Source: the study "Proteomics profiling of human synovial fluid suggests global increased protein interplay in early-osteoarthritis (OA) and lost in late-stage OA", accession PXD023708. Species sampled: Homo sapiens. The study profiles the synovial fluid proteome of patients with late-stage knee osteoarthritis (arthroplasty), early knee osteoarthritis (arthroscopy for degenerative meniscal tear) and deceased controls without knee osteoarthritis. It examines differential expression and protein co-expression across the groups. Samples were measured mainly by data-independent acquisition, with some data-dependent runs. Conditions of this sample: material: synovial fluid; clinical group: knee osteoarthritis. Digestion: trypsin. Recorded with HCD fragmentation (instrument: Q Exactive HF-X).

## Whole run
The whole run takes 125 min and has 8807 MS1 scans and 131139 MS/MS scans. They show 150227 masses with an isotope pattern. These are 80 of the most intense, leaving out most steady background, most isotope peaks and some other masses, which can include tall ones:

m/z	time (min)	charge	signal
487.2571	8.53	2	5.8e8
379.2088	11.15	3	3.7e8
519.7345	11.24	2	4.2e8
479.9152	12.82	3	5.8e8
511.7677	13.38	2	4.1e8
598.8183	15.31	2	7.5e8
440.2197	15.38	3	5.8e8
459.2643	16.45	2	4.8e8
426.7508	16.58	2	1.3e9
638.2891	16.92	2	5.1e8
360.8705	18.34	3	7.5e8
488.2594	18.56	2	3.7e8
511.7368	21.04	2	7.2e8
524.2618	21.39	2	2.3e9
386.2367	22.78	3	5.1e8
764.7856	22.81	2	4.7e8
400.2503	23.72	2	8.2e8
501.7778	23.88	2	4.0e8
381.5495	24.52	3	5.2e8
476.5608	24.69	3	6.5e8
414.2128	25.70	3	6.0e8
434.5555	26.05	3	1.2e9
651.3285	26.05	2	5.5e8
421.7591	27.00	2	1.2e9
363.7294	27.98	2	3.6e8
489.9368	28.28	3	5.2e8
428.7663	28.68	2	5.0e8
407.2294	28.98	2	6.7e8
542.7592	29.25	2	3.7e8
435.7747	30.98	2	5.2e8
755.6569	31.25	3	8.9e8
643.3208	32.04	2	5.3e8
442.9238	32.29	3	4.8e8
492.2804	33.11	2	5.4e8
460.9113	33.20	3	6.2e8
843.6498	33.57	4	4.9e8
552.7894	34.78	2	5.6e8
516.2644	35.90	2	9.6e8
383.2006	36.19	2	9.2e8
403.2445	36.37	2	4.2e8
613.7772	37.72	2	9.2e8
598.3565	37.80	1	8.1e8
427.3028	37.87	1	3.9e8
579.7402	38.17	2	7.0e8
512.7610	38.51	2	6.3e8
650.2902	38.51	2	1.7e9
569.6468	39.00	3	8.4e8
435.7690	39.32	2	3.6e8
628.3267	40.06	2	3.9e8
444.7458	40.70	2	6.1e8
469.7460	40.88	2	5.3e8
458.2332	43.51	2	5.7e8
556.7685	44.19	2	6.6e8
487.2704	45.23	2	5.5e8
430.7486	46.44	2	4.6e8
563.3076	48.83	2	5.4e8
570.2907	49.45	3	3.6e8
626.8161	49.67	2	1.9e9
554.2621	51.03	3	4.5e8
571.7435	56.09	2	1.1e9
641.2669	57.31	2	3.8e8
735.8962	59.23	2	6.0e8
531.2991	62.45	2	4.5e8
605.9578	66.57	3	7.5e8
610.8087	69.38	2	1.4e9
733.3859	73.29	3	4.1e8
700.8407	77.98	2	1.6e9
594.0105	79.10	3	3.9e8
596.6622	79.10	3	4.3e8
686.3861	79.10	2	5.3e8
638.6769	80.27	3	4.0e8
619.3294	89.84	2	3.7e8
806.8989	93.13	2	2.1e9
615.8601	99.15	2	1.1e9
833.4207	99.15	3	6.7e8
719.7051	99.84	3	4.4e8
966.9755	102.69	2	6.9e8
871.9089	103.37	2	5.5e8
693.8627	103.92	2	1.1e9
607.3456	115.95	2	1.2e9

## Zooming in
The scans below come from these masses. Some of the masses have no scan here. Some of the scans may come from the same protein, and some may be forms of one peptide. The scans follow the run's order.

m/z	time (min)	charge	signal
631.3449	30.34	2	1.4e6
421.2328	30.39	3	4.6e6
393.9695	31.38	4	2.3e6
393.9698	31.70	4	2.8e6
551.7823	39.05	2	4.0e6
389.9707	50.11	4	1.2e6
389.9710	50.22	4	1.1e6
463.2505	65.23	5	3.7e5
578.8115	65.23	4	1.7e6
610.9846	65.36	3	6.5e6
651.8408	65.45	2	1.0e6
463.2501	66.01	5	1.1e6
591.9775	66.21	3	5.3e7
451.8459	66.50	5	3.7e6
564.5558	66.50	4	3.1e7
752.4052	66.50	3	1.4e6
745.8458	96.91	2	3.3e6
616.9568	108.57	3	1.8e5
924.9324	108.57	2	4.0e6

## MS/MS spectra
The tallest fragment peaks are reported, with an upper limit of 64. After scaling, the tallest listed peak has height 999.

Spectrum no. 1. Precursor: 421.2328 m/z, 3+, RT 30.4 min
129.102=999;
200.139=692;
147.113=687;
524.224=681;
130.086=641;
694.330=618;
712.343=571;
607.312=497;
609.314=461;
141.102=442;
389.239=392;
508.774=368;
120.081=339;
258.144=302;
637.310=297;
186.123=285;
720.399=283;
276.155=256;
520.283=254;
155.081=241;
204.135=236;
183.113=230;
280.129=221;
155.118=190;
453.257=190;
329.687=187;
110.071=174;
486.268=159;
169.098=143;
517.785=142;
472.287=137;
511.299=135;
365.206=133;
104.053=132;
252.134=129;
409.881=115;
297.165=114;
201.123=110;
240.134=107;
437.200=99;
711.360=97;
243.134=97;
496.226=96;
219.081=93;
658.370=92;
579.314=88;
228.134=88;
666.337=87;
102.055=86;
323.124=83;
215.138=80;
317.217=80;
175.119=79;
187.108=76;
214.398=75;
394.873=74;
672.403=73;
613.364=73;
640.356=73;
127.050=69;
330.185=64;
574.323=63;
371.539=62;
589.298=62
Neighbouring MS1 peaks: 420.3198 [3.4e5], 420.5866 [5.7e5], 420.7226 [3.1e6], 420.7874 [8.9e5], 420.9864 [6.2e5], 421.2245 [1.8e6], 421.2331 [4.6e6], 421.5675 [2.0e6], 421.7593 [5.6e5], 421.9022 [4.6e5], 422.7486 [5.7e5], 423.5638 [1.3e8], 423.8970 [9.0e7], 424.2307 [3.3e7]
Interpreted peaks: 147.113 is y1 | 276.155 is y2 | 389.239 is y3 | 520.283 is y4 | 607.312 is y5 | 720.399 is y6 | 453.257 is y7++ | 517.785 is y8++ | 574.323 is y9++ | 228.134 is b2 | 129.102 is y1-H2O | 130.086 is y1-NH3 | 258.144 is y2-H2O | 252.134 is y4-NH3++ | 589.298 is y5-H2O | 508.774 is y8-H2O++ | 200.139 is a2 | 102.055 is E immonium | 104.053 is M immonium
Putative IDs:
1. NIEK(+57.02)ISMLEK, 90%
Protein: Prothrombin (F2, P00734)

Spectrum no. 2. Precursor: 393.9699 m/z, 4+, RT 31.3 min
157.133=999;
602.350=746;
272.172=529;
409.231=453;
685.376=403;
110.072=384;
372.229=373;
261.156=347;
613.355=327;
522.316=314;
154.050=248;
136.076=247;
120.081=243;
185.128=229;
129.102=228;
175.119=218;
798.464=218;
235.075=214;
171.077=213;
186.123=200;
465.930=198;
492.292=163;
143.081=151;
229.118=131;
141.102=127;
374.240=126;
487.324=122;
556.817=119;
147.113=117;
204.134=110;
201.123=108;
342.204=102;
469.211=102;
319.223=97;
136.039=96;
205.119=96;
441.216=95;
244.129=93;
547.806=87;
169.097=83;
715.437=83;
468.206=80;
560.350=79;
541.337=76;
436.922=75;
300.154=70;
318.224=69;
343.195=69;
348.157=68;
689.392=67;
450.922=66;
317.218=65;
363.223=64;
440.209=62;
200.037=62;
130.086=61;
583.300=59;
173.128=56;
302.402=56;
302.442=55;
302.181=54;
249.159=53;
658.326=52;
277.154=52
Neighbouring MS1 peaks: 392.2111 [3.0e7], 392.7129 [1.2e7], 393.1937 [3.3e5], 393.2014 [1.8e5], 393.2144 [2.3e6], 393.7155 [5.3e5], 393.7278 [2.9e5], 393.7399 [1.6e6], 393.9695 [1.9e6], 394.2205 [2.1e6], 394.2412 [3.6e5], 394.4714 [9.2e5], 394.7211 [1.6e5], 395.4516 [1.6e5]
Interpreted peaks: 175.119 is y1 | 272.172 is y2 | 409.231 is y3 | 205.119 is y3++ | 522.316 is y4 | 685.376 is y5 | 343.195 is y5++ | 798.464 is y6 | 492.292 is y7++ | 556.817 is y8++ | 613.355 is y9++ | 201.123 is b2 | 348.157 is b3 | 547.806 is y8-H2O++ | 173.128 is a2 | 541.337 is int(LEK(+57.02)I) | 110.072 is H immonium | 136.076 is Y immonium
Putative IDs:
1. ISM(+15.99)LEK(+57.02)IYIHPR, 90%
Protein: Prothrombin (F2, P00734)

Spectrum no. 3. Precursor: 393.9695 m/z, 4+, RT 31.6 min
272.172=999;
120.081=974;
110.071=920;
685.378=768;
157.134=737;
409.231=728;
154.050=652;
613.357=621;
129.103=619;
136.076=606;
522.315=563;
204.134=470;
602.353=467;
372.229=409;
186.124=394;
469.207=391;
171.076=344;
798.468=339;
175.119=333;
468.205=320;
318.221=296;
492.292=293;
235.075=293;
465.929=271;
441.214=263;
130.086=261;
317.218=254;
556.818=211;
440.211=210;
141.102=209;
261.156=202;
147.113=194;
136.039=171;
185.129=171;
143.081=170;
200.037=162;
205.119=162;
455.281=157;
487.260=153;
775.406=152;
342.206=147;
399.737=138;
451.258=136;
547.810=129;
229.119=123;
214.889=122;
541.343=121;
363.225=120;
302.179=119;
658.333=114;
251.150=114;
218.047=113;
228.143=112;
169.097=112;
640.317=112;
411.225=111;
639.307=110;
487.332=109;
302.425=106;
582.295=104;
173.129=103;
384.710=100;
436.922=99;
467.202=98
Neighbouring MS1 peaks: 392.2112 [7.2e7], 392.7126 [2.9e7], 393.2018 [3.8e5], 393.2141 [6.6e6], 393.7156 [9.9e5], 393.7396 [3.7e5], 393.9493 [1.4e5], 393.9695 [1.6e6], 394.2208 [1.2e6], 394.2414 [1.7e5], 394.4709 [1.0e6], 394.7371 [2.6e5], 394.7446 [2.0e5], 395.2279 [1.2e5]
Same precursor as scan 2 and at about the same time. Shared peaks include scan 2's y3, y3++, y4, y5, y6, y7++, y8++ and y9++.
Interpreted peaks: 175.119 is y1 | 272.172 is y2 | 409.231 is y3 | 205.119 is y3++ | 522.315 is y4 | 685.378 is y5 | 798.468 is y6 | 399.737 is y6++ | 492.292 is y7++ | 556.818 is y8++ | 613.357 is y9++ | 487.260 is y11+++ | 775.406 is b6 | 547.810 is y8-H2O++ | 173.129 is a2 | 110.071 is H immonium | 136.076 is Y immonium
Putative IDs:
1. ISM(+15.99)LEK(+57.02)IYIHPR, 90%
Protein: Prothrombin (F2, P00734)

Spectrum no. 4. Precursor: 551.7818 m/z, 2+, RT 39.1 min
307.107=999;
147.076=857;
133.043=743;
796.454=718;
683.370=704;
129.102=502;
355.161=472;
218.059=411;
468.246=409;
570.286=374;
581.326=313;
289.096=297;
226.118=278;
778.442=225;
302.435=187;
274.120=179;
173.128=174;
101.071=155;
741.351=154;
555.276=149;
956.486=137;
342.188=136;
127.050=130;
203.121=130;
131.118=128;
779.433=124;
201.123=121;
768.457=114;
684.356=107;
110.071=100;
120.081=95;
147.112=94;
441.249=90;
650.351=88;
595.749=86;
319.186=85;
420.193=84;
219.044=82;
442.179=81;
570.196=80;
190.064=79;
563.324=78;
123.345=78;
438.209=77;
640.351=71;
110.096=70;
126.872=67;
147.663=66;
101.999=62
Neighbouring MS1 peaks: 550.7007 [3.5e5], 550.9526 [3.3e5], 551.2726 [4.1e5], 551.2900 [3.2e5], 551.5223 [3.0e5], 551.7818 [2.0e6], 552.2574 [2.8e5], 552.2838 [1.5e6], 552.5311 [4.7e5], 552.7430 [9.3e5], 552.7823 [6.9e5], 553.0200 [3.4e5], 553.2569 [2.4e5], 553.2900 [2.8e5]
Interpreted peaks: 147.076 is y2 | 307.107 is y3 | 420.193 is y4 | 441.249 is b4 | 570.286 is b5 | 683.370 is b6 | 342.188 is b6++ | 796.454 is b7 | 956.486 is b8 | 289.096 is y3-H2O | 778.442 is b7-H2O | 779.433 is b7-NH3 | 768.457 is a7 | 190.064 is int(C(+57.02)G-CO) | 218.059 is int(C(+57.02)G) | 226.118 is int(PQ) | 274.120 is int(LC(+57.02)) | 355.161 is int(PQE) | 468.246 is int(PQEL) | 581.326 is int(PQELL) | 101.071 is Q immonium | 133.043 is C(cam) immonium
Putative IDs:
1. KSPQELLC(+57.02)GA, 99%
Protein: Prothrombin (F2, P00734)

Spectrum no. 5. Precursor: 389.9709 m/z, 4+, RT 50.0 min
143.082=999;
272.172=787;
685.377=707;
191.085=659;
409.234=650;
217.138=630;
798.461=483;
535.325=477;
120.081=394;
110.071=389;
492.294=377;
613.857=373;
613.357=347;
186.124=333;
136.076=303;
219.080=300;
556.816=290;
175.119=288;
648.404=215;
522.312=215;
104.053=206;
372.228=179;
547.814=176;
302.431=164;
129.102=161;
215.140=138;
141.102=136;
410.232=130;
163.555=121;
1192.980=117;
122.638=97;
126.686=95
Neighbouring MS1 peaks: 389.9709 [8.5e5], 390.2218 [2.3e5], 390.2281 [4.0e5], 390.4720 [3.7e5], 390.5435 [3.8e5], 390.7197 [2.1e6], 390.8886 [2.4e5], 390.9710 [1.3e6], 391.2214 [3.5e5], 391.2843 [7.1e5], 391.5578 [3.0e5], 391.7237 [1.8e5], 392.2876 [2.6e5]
Compared with scan 3, the neutral mass is about 15.99 Da lighter. Recurring here: scan 3's y2, y3, y4, y5, y6, y7++, y8++ and y9++.
Interpreted peaks: 175.119 is y1 | 272.172 is y2 | 409.234 is y3 | 522.312 is y4 | 685.377 is y5 | 798.461 is y6 | 492.294 is y7++ | 556.816 is y8++ | 613.357 is y9++ | 547.814 is y8-H2O++ | 191.085 is int(SM-CO) | 219.080 is int(SM) | 104.053 is M immonium | 110.071 is H immonium | 136.076 is Y immonium | 613.857 is y9++ isotope
Putative IDs:
1. ISMLEK(+57.02)IYIHPR, 75%
Protein: Prothrombin (F2, P00734), if the peptide is right

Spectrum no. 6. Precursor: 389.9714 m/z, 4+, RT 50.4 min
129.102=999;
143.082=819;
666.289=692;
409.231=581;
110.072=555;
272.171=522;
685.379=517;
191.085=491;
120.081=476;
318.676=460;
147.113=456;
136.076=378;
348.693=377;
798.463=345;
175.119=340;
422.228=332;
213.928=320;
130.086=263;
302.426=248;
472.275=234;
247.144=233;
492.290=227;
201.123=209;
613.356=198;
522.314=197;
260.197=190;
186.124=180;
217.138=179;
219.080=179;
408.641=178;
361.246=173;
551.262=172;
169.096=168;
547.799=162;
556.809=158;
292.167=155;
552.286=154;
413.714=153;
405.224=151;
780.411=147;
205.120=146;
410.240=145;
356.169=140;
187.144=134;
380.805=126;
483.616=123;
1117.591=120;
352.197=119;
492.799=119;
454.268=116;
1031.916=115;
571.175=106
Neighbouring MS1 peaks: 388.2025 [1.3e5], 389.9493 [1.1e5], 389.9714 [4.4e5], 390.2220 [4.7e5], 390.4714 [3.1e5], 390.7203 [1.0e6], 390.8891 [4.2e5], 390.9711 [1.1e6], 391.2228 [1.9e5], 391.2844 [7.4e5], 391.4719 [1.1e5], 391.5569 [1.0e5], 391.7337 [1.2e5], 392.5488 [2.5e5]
Against scan 3, the neutral mass is about 15.99 Da lighter. Shared peaks include scan 3's y3, y3++, y4, y5, y6, y7++, y8++ and y9++.
Interpreted peaks: 175.119 is y1 | 272.171 is y2 | 409.231 is y3 | 205.120 is y3++ | 522.314 is y4 | 685.379 is y5 | 798.463 is y6 | 492.290 is y7++ | 556.809 is y8++ | 613.356 is y9++ | 201.123 is b2 | 110.072 is H immonium | 136.076 is Y immonium
Putative IDs:
1. ISMLEK(+57.02)IYIHPR, 75%
Protein: Prothrombin (F2, P00734), if the peptide is right

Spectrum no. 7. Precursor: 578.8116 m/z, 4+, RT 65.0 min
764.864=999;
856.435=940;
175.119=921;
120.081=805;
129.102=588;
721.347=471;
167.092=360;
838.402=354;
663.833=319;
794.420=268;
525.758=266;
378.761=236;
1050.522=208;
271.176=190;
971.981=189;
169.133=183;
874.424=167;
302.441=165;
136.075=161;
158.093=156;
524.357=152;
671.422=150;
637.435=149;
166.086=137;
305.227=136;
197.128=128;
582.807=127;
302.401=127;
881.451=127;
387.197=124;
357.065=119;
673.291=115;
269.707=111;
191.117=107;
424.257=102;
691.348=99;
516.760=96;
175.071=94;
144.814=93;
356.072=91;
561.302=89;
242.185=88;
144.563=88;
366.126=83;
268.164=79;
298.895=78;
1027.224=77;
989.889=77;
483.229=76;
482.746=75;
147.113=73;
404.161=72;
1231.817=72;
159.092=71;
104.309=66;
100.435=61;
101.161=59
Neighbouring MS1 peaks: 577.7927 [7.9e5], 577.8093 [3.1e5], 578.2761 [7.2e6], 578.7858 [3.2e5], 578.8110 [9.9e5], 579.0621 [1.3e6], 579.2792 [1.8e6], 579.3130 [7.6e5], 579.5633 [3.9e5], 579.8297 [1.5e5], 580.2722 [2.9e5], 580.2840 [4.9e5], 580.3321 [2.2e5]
Interpreted peaks: 175.119 is y1 | 387.197 is y3 | 856.435 is y7 | 1050.522 is y8 | 525.758 is y8++ | 663.833 is y10++ | 721.347 is y11++ | 764.864 is y12++ | 838.402 is y13++ | 971.981 is y16++ | 242.185 is b2 | 637.435 is b6 | 158.093 is y1-NH3 | 516.760 is y8-H2O++ | 169.133 is int(PV-CO) | 197.128 is int(PV) | 268.164 is int(PVA) | 366.126 is int(SDY) | 120.081 is F immonium | 136.075 is Y immonium
Putative IDs:
1. LKKPVAFSDYIH(+57.02)PVC(+57.02)LPDR, 90%
Protein: Prothrombin (F2, P00734)

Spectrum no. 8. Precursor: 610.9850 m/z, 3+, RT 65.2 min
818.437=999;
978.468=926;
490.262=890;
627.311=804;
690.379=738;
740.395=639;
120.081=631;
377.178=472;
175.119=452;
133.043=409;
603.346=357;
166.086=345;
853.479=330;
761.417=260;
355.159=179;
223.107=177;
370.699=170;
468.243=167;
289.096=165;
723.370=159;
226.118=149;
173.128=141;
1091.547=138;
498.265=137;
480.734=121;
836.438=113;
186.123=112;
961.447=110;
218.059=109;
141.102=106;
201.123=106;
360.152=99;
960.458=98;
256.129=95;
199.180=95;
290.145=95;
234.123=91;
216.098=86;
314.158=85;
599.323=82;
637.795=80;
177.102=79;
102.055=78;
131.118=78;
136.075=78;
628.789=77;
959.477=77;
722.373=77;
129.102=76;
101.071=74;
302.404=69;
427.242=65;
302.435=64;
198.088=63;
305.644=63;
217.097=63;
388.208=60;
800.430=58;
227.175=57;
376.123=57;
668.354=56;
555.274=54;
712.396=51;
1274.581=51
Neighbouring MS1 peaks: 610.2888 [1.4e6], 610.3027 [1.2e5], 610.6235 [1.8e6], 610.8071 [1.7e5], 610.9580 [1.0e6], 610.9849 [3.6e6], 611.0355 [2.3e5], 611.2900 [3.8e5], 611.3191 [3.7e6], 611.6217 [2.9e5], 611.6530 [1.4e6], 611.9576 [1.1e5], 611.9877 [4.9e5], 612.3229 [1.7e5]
Interpreted peaks: 175.119 is y1 | 290.145 is y2 | 377.178 is y3 | 490.262 is y4 | 603.346 is y5 | 690.379 is y6 | 761.417 is y7 | 818.437 is y8 | 978.468 is y9 | 1091.547 is y10 | 498.265 is b4 | 627.311 is b5 | 314.158 is b5++ | 740.395 is b6 | 370.699 is b6++ | 853.479 is b7 | 427.242 is b7++ | 360.152 is y3-NH3 | 800.430 is y8-H2O | 960.458 is y9-H2O | 961.447 is y9-NH3 | 480.734 is y9-H2O++ | 256.129 is b2-NH3 | 305.644 is b5-NH3++ | 723.370 is b6-NH3 | 712.396 is a6 | 173.128 is int(SL-CO) | 198.088 is int(GAS-H2O) | 199.180 is int(LL-CO) | 201.123 is int(SL) | 216.098 is int(GAS) | 218.059 is int(C(+57.02)G) | 226.118 is int(PQ) | 227.175 is int(LL) | 289.096 is int(C(+57.02)GA) | 355.159 is int(PQE) | 468.243 is int(PQEL) | 101.071 is Q immonium | 102.055 is E immonium | 133.043 is C(cam) immonium
Putative IDs:
1. K(+57.02)SPQELLC(+57.02)GASLISDR, 45%
2. (+57.02)-KSPQELLC(+57.02)GASLISDR, 40%
The site of the modification is ambiguous.
Protein: Prothrombin (F2, P00734)

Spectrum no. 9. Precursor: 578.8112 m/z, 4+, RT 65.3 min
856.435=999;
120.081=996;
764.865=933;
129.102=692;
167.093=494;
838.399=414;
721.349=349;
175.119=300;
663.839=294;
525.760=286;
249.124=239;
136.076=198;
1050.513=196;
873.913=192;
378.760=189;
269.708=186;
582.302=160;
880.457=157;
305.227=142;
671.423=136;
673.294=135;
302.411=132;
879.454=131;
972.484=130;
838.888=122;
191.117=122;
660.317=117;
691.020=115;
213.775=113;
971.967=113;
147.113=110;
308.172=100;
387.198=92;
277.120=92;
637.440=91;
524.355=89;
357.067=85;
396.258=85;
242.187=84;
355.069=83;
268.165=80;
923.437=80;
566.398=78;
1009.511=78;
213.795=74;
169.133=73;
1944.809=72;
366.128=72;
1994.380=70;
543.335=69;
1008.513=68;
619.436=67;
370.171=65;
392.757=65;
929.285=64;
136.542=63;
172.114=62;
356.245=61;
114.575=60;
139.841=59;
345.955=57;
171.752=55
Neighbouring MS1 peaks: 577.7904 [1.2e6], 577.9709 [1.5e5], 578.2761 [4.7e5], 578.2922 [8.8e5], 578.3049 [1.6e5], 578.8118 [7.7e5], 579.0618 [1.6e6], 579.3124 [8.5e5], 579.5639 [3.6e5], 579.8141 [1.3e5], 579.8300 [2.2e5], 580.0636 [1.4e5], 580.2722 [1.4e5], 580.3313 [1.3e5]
Same precursor as scan 7 and at about the same time. Recurring here: scan 7's y7, y8, y8++, y10++, y11++, y12++, y13++ and y16++.
Interpreted peaks: 175.119 is y1 | 387.198 is y3 | 660.317 is y5 | 856.435 is y7 | 1050.513 is y8 | 525.760 is y8++ | 582.302 is y9++ | 663.839 is y10++ | 721.349 is y11++ | 764.865 is y12++ | 838.399 is y13++ | 873.913 is y14++ | 971.967 is y16++ | 691.020 is y17+++ | 242.187 is b2 | 566.398 is b5 | 637.440 is b6 | 392.757 is b7++ | 370.171 is y3-NH3 | 619.436 is b6-H2O | 268.165 is int(PVA) | 308.172 is int(IH(+57.02)) | 366.128 is int(SDY) | 396.258 is int(KPVA) | 120.081 is F immonium | 136.076 is Y immonium
Putative IDs:
1. LKKPVAFSDYIH(+57.02)PVC(+57.02)LPDR, 90%
Protein: Prothrombin (F2, P00734)

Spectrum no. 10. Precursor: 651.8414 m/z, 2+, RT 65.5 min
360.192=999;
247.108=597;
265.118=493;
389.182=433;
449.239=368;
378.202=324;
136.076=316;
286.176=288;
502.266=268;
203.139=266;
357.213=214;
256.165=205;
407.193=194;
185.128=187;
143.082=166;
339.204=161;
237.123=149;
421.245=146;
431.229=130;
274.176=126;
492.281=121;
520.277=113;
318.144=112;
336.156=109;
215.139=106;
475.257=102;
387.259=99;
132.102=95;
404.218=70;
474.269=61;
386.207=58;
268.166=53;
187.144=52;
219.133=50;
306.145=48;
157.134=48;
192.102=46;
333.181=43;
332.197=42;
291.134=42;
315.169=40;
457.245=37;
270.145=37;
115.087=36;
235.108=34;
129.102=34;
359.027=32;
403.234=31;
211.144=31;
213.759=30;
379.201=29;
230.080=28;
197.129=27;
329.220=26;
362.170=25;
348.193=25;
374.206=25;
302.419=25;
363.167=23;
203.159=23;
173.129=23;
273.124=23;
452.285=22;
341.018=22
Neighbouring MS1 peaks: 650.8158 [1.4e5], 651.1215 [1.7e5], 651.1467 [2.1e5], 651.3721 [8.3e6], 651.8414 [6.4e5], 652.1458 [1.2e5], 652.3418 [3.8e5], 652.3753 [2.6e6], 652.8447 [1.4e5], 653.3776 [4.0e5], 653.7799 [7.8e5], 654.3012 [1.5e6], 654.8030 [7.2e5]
Interpreted peaks: none made
Putative IDs: unassigned

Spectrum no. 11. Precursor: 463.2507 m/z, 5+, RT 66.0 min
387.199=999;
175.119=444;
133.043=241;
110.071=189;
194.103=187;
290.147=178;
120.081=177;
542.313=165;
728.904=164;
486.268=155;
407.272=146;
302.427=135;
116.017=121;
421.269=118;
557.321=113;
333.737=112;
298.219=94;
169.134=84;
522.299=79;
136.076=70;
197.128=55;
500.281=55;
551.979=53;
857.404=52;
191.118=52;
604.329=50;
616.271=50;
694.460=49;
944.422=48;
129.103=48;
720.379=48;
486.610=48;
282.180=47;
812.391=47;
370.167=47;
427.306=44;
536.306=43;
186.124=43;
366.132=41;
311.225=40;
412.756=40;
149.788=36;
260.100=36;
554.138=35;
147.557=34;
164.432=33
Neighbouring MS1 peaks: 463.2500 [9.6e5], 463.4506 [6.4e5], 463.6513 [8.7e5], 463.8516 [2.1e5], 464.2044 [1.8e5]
Interpreted peaks: 175.119 is y1 | 290.147 is y2 | 387.199 is y3 | 194.103 is y3++ | 500.281 is y4 | 427.306 is b3 | 694.460 is b6 | 421.269 is b7++ | 522.299 is b9++ | 728.904 is b12++ | 486.268 is b12+++ | 370.167 is y3-NH3 | 282.180 is b2-NH3 | 412.756 is b7-NH3++ | 720.379 is b12-NH3++ | 169.134 is int(PV-CO) | 197.128 is int(PV) | 366.132 is int(SDY) | 110.071 is H immonium | 120.081 is F immonium | 133.043 is C(cam) immonium | 136.076 is Y immonium
Putative IDs:
1. LK(+57.02)KPVAFSDYIHPVC(+57.02)LPDR, 30%
2. LKK(+57.02)PVAFSDYIHPVC(+57.02)LPDR, 25%
3. (+57.02)-LKKPVAFSDYIHPVC(+57.02)LPDR, 15%
The site of the modification is ambiguous.
Protein: Prothrombin (F2, P00734), if the peptide is right

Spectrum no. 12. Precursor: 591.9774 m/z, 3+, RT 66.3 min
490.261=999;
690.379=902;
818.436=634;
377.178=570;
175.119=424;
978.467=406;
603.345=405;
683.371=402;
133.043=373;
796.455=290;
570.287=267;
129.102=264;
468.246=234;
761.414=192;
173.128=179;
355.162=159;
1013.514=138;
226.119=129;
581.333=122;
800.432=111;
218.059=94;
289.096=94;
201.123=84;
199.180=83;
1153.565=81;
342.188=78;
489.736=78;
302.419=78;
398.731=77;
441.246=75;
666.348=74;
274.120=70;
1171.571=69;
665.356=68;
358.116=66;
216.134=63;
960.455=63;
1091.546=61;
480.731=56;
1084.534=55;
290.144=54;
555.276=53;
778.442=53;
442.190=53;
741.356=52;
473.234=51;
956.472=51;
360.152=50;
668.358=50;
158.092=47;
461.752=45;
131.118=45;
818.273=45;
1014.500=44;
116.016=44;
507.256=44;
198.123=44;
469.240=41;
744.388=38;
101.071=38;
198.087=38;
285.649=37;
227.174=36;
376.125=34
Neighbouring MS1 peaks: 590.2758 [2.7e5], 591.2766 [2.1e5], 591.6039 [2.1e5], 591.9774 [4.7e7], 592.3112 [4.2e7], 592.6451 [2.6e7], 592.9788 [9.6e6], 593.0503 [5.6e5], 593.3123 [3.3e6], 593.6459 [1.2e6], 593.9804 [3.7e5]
Compared with scan 4, this peptide measures about 671.36 Da heavier. The peaks in common include that scan's b4, b5, b6, b6++ and b7. Shifted by that mass: scan 4's y2 to 818.436 (y8 here), y3 to 978.467 (y9 here), y4 to 1091.546 (y10 here).
Interpreted peaks: 175.119 is y1 | 290.144 is y2 | 377.178 is y3 | 490.261 is y4 | 603.345 is y5 | 690.379 is y6 | 761.414 is y7 | 818.436 is y8 | 978.467 is y9 | 489.736 is y9++ | 1091.546 is y10 | 216.134 is b2 | 441.246 is b4 | 570.287 is b5 | 285.649 is b5++ | 683.371 is b6 | 342.188 is b6++ | 796.455 is b7 | 398.731 is b7++ | 1013.514 is b9 | 507.256 is b9++ | 1084.534 is b10 | 1171.571 is b11 | 158.092 is y1-NH3 | 360.152 is y3-NH3 | 473.234 is y4-NH3 | 744.388 is y7-NH3 | 800.432 is y8-H2O | 960.455 is y9-H2O | 480.731 is y9-H2O++ | 198.123 is b2-H2O | 665.356 is b6-H2O | 666.348 is b6-NH3 | 778.442 is b7-H2O | 1153.565 is b11-H2O | 173.128 is int(SL-CO) | 199.180 is int(LL-CO) | 201.123 is int(SL) | 218.059 is int(C(+57.02)G) | 226.119 is int(PQ) | 227.174 is int(LL) | 274.120 is int(LC(+57.02)) | 289.096 is int(C(+57.02)GA) | 355.162 is int(PQE) | 376.125 is int(C(+57.02)GAS) | 442.190 is int(SPQE) | 468.246 is int(PQEL) | 581.333 is int(PQELL) | 741.356 is int(PQELLC(+57.02)) | 101.071 is Q immonium | 133.043 is C(cam) immonium
Putative IDs:
1. KSPQELLC(+57.02)GASLISDR, 99%
Protein: Prothrombin (F2, P00734)

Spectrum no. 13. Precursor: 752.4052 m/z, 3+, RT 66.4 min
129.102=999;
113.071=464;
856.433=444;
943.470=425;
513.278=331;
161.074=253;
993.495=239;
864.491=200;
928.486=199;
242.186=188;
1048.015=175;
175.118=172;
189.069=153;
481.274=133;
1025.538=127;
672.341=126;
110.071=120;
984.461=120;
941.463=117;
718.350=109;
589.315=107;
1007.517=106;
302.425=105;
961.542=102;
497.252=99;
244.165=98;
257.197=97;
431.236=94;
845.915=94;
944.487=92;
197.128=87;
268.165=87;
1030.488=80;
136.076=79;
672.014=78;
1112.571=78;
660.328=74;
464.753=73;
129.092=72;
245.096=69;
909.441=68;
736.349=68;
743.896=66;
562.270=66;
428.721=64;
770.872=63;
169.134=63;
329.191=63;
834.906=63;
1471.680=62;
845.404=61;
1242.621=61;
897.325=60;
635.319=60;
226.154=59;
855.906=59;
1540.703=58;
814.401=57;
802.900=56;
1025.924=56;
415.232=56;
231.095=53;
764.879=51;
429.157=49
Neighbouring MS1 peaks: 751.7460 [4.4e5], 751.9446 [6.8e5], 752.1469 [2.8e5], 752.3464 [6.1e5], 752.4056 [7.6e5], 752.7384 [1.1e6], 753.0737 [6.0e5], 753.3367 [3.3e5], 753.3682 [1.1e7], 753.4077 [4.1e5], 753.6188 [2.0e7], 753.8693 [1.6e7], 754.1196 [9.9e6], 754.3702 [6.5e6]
Relative to scan 9, this peptide measures about 57.02 Da lighter. Shared peaks include that scan's b2, y1 and y7. Shifted by that mass, divided by the ion's charge: that scan's y8 to 993.495, y8++ to 497.252, y10++ to 635.319, y12++ to 736.349, y14++ to 845.404.
Interpreted peaks: 175.118 is y1 | 856.433 is y7 | 428.721 is y7++ | 993.495 is y8 | 497.252 is y8++ | 635.319 is y10++ | 1471.680 is y12 | 736.349 is y12++ | 845.404 is y14++ | 943.470 is y16++ | 1007.517 is y17++ | 672.014 is y17+++ | 242.186 is b2 | 268.165 is int(PVA) | 415.232 is int(PVAF) | 110.071 is H immonium | 136.076 is Y immonium
Putative IDs:
1. LKKPVAFSDYIHPVC(+57.02)LPDR, 90%
Protein: Prothrombin (F2, P00734)
Looks chimeric with: GMADQDGLKPTIDKPSEDSPPLEM(+15.99)LGPR, charge 4, m/z 753.37; its peaks: 189.069 is b2 | 329.191 is y3 | 589.315 is y5 | 718.350 is y6 | 928.486 is y8 | 1025.538 is y9 | 1112.571 is y10

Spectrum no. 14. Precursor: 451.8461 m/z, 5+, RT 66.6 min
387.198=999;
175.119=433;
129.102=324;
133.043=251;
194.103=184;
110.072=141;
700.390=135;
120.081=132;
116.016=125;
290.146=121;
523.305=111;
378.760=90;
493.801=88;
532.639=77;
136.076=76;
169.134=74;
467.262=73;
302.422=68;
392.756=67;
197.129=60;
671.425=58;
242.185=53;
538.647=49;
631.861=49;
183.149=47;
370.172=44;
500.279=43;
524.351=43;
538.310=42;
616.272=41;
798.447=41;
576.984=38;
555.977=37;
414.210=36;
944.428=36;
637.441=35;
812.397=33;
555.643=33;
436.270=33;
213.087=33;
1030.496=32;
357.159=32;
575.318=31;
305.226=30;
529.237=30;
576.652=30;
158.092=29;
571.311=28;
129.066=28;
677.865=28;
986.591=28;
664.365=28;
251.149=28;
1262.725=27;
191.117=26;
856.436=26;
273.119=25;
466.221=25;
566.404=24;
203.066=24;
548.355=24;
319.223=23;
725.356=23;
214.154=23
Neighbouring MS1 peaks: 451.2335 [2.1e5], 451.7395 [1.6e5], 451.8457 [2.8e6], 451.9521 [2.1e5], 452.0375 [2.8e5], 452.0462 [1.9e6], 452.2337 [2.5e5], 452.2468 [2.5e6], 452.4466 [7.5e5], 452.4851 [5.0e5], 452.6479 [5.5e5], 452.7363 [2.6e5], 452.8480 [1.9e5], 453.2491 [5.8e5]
Same neutral mass as scan 13, in a different charge state and at about the same time. Recurring here: that scan's b2, y1 and y7.
Interpreted peaks: 175.119 is y1 | 290.146 is y2 | 387.198 is y3 | 194.103 is y3++ | 500.279 is y4 | 856.436 is y7 | 242.185 is b2 | 566.404 is b5 | 637.441 is b6 | 319.223 is b6++ | 392.756 is b7++ | 436.270 is b8++ | 575.318 is b10++ | 1262.725 is b11 | 631.861 is b11++ | 700.390 is b12++ | 467.262 is b12+++ | 798.447 is b14++ | 532.639 is b14+++ | 158.092 is y1-NH3 | 273.119 is y2-NH3 | 370.172 is y3-NH3 | 169.134 is int(PV-CO) | 197.129 is int(PV) | 203.066 is int(SD) | 213.087 is int(PD) | 251.149 is int(IH) | 357.159 is int(PVC(+57.02)) | 414.210 is int(YIH) | 529.237 is int(DYIH) | 110.072 is H immonium | 120.081 is F immonium | 133.043 is C(cam) immonium | 136.076 is Y immonium
Putative IDs:
1. LKKPVAFSDYIHPVC(+57.02)LPDR, 99%
Protein: Prothrombin (F2, P00734)

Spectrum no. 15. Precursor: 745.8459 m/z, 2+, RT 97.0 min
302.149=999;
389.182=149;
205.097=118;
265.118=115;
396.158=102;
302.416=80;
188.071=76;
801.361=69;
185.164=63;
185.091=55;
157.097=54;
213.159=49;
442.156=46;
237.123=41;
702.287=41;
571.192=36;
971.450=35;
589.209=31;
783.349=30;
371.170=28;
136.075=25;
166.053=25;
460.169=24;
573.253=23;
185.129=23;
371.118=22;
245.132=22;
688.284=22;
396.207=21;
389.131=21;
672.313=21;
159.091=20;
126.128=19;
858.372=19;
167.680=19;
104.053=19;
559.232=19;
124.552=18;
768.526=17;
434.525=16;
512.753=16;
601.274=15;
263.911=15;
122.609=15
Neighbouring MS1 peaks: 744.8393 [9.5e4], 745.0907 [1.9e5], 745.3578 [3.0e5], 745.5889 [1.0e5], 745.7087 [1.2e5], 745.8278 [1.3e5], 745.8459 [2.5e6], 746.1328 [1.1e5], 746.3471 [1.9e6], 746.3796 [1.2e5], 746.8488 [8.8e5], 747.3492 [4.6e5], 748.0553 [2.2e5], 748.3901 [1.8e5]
Interpreted peaks: 205.097 is y1 | 302.149 is y2 | 389.182 is y3 | 213.159 is b2 | 601.274 is b6 | 672.313 is b7 | 801.361 is b8 | 971.450 is b10 | 371.170 is y3-H2O | 559.232 is y5-H2O | 783.349 is b8-H2O | 185.164 is a2 | 157.097 is int(SP-CO) | 185.091 is int(SP) | 389.131 is int(EGSD) | 104.053 is M immonium | 159.091 is W immonium
Putative IDs:
1. IVEGSDAEIGMSPW, 99%
Protein: Prothrombin (F2, P00734)

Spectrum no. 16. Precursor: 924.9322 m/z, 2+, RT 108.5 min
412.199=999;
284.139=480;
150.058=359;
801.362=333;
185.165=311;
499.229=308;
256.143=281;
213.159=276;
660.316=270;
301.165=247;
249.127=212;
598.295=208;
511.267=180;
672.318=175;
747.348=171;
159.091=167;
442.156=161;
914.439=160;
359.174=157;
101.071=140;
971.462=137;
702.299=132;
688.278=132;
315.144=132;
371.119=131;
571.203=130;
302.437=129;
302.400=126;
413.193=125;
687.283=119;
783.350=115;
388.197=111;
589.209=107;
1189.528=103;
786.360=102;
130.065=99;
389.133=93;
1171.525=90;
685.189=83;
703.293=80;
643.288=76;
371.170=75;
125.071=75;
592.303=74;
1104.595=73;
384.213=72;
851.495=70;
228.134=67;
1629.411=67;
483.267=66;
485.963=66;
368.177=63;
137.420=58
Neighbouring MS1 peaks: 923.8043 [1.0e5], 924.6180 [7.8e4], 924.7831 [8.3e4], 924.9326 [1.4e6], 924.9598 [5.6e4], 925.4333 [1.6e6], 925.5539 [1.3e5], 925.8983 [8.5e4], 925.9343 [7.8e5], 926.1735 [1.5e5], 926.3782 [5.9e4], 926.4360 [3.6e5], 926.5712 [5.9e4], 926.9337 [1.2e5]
Against scan 15, this peptide measures about 358.17 Da heavier. Shared peaks include that scan's b2, b7, b8 and b10. Shifted by that mass: scan 15's y2 to 660.316 (y5 here), y3 to 747.348 (y6 here).
Interpreted peaks: 150.058 is y1 | 249.127 is y2 | 660.316 is y5 | 747.348 is y6 | 213.159 is b2 | 672.318 is b7 | 801.362 is b8 | 914.439 is b9 | 971.462 is b10 | 1189.528 is b12 | 359.174 is y3-H2O | 643.288 is y5-NH3 | 783.350 is b8-H2O | 1171.525 is b12-H2O | 185.165 is a2 | 371.170 is int(SPW) | 412.199 is int(PWQ) | 499.229 is int(SPWQ) | 511.267 is int(PWQV) | 101.071 is Q immonium | 159.091 is W immonium
Putative IDs:
1. IVEGSDAEIGMSPWQVM, 99%
Protein: Prothrombin (F2, P00734)

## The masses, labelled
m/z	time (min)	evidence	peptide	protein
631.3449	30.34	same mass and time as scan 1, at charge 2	NIEK(+57.02)ISMLEK	F2
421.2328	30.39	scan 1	NIEK(+57.02)ISMLEK	F2
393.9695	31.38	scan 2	ISM(+15.99)LEK(+57.02)IYIHPR	F2
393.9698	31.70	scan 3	ISM(+15.99)LEK(+57.02)IYIHPR	F2
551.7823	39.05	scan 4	KSPQELLC(+57.02)GA	F2
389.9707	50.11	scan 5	ISMLEK(+57.02)IYIHPR (uncertain)	F2, if the peptide is right
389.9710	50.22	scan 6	ISMLEK(+57.02)IYIHPR (uncertain)	F2, if the peptide is right
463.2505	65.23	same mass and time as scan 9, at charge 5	LKKPVAFSDYIH(+57.02)PVC(+57.02)LPDR	F2
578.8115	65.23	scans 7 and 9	LKKPVAFSDYIH(+57.02)PVC(+57.02)LPDR	F2
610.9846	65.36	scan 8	K(+57.02)SPQELLC(+57.02)GASLISDR (site uncertain)	F2
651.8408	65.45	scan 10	unknown	-
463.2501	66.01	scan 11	LK(+57.02)KPVAFSDYIHPVC(+57.02)LPDR (only a guess)	F2, if the peptide is right
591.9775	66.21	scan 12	KSPQELLC(+57.02)GASLISDR	F2
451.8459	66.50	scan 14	LKKPVAFSDYIHPVC(+57.02)LPDR	F2
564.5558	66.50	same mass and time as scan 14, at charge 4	LKKPVAFSDYIHPVC(+57.02)LPDR	F2
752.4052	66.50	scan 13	LKKPVAFSDYIHPVC(+57.02)LPDR	F2
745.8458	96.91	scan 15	IVEGSDAEIGMSPW	F2
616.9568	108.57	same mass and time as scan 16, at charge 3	IVEGSDAEIGMSPWQVM	F2
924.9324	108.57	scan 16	IVEGSDAEIGMSPWQVM	F2

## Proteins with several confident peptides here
- Scans 1, 2, 3, 4, 7, 8, 9, 12, 13, 14, 15 and 16: 7 peptides of Prothrombin (F2, P00734). These scans cover residues 364-380, 384-399, 437-452 and 468-486 of its 622 residues. Scans 5, 6 and 11 may belong here too.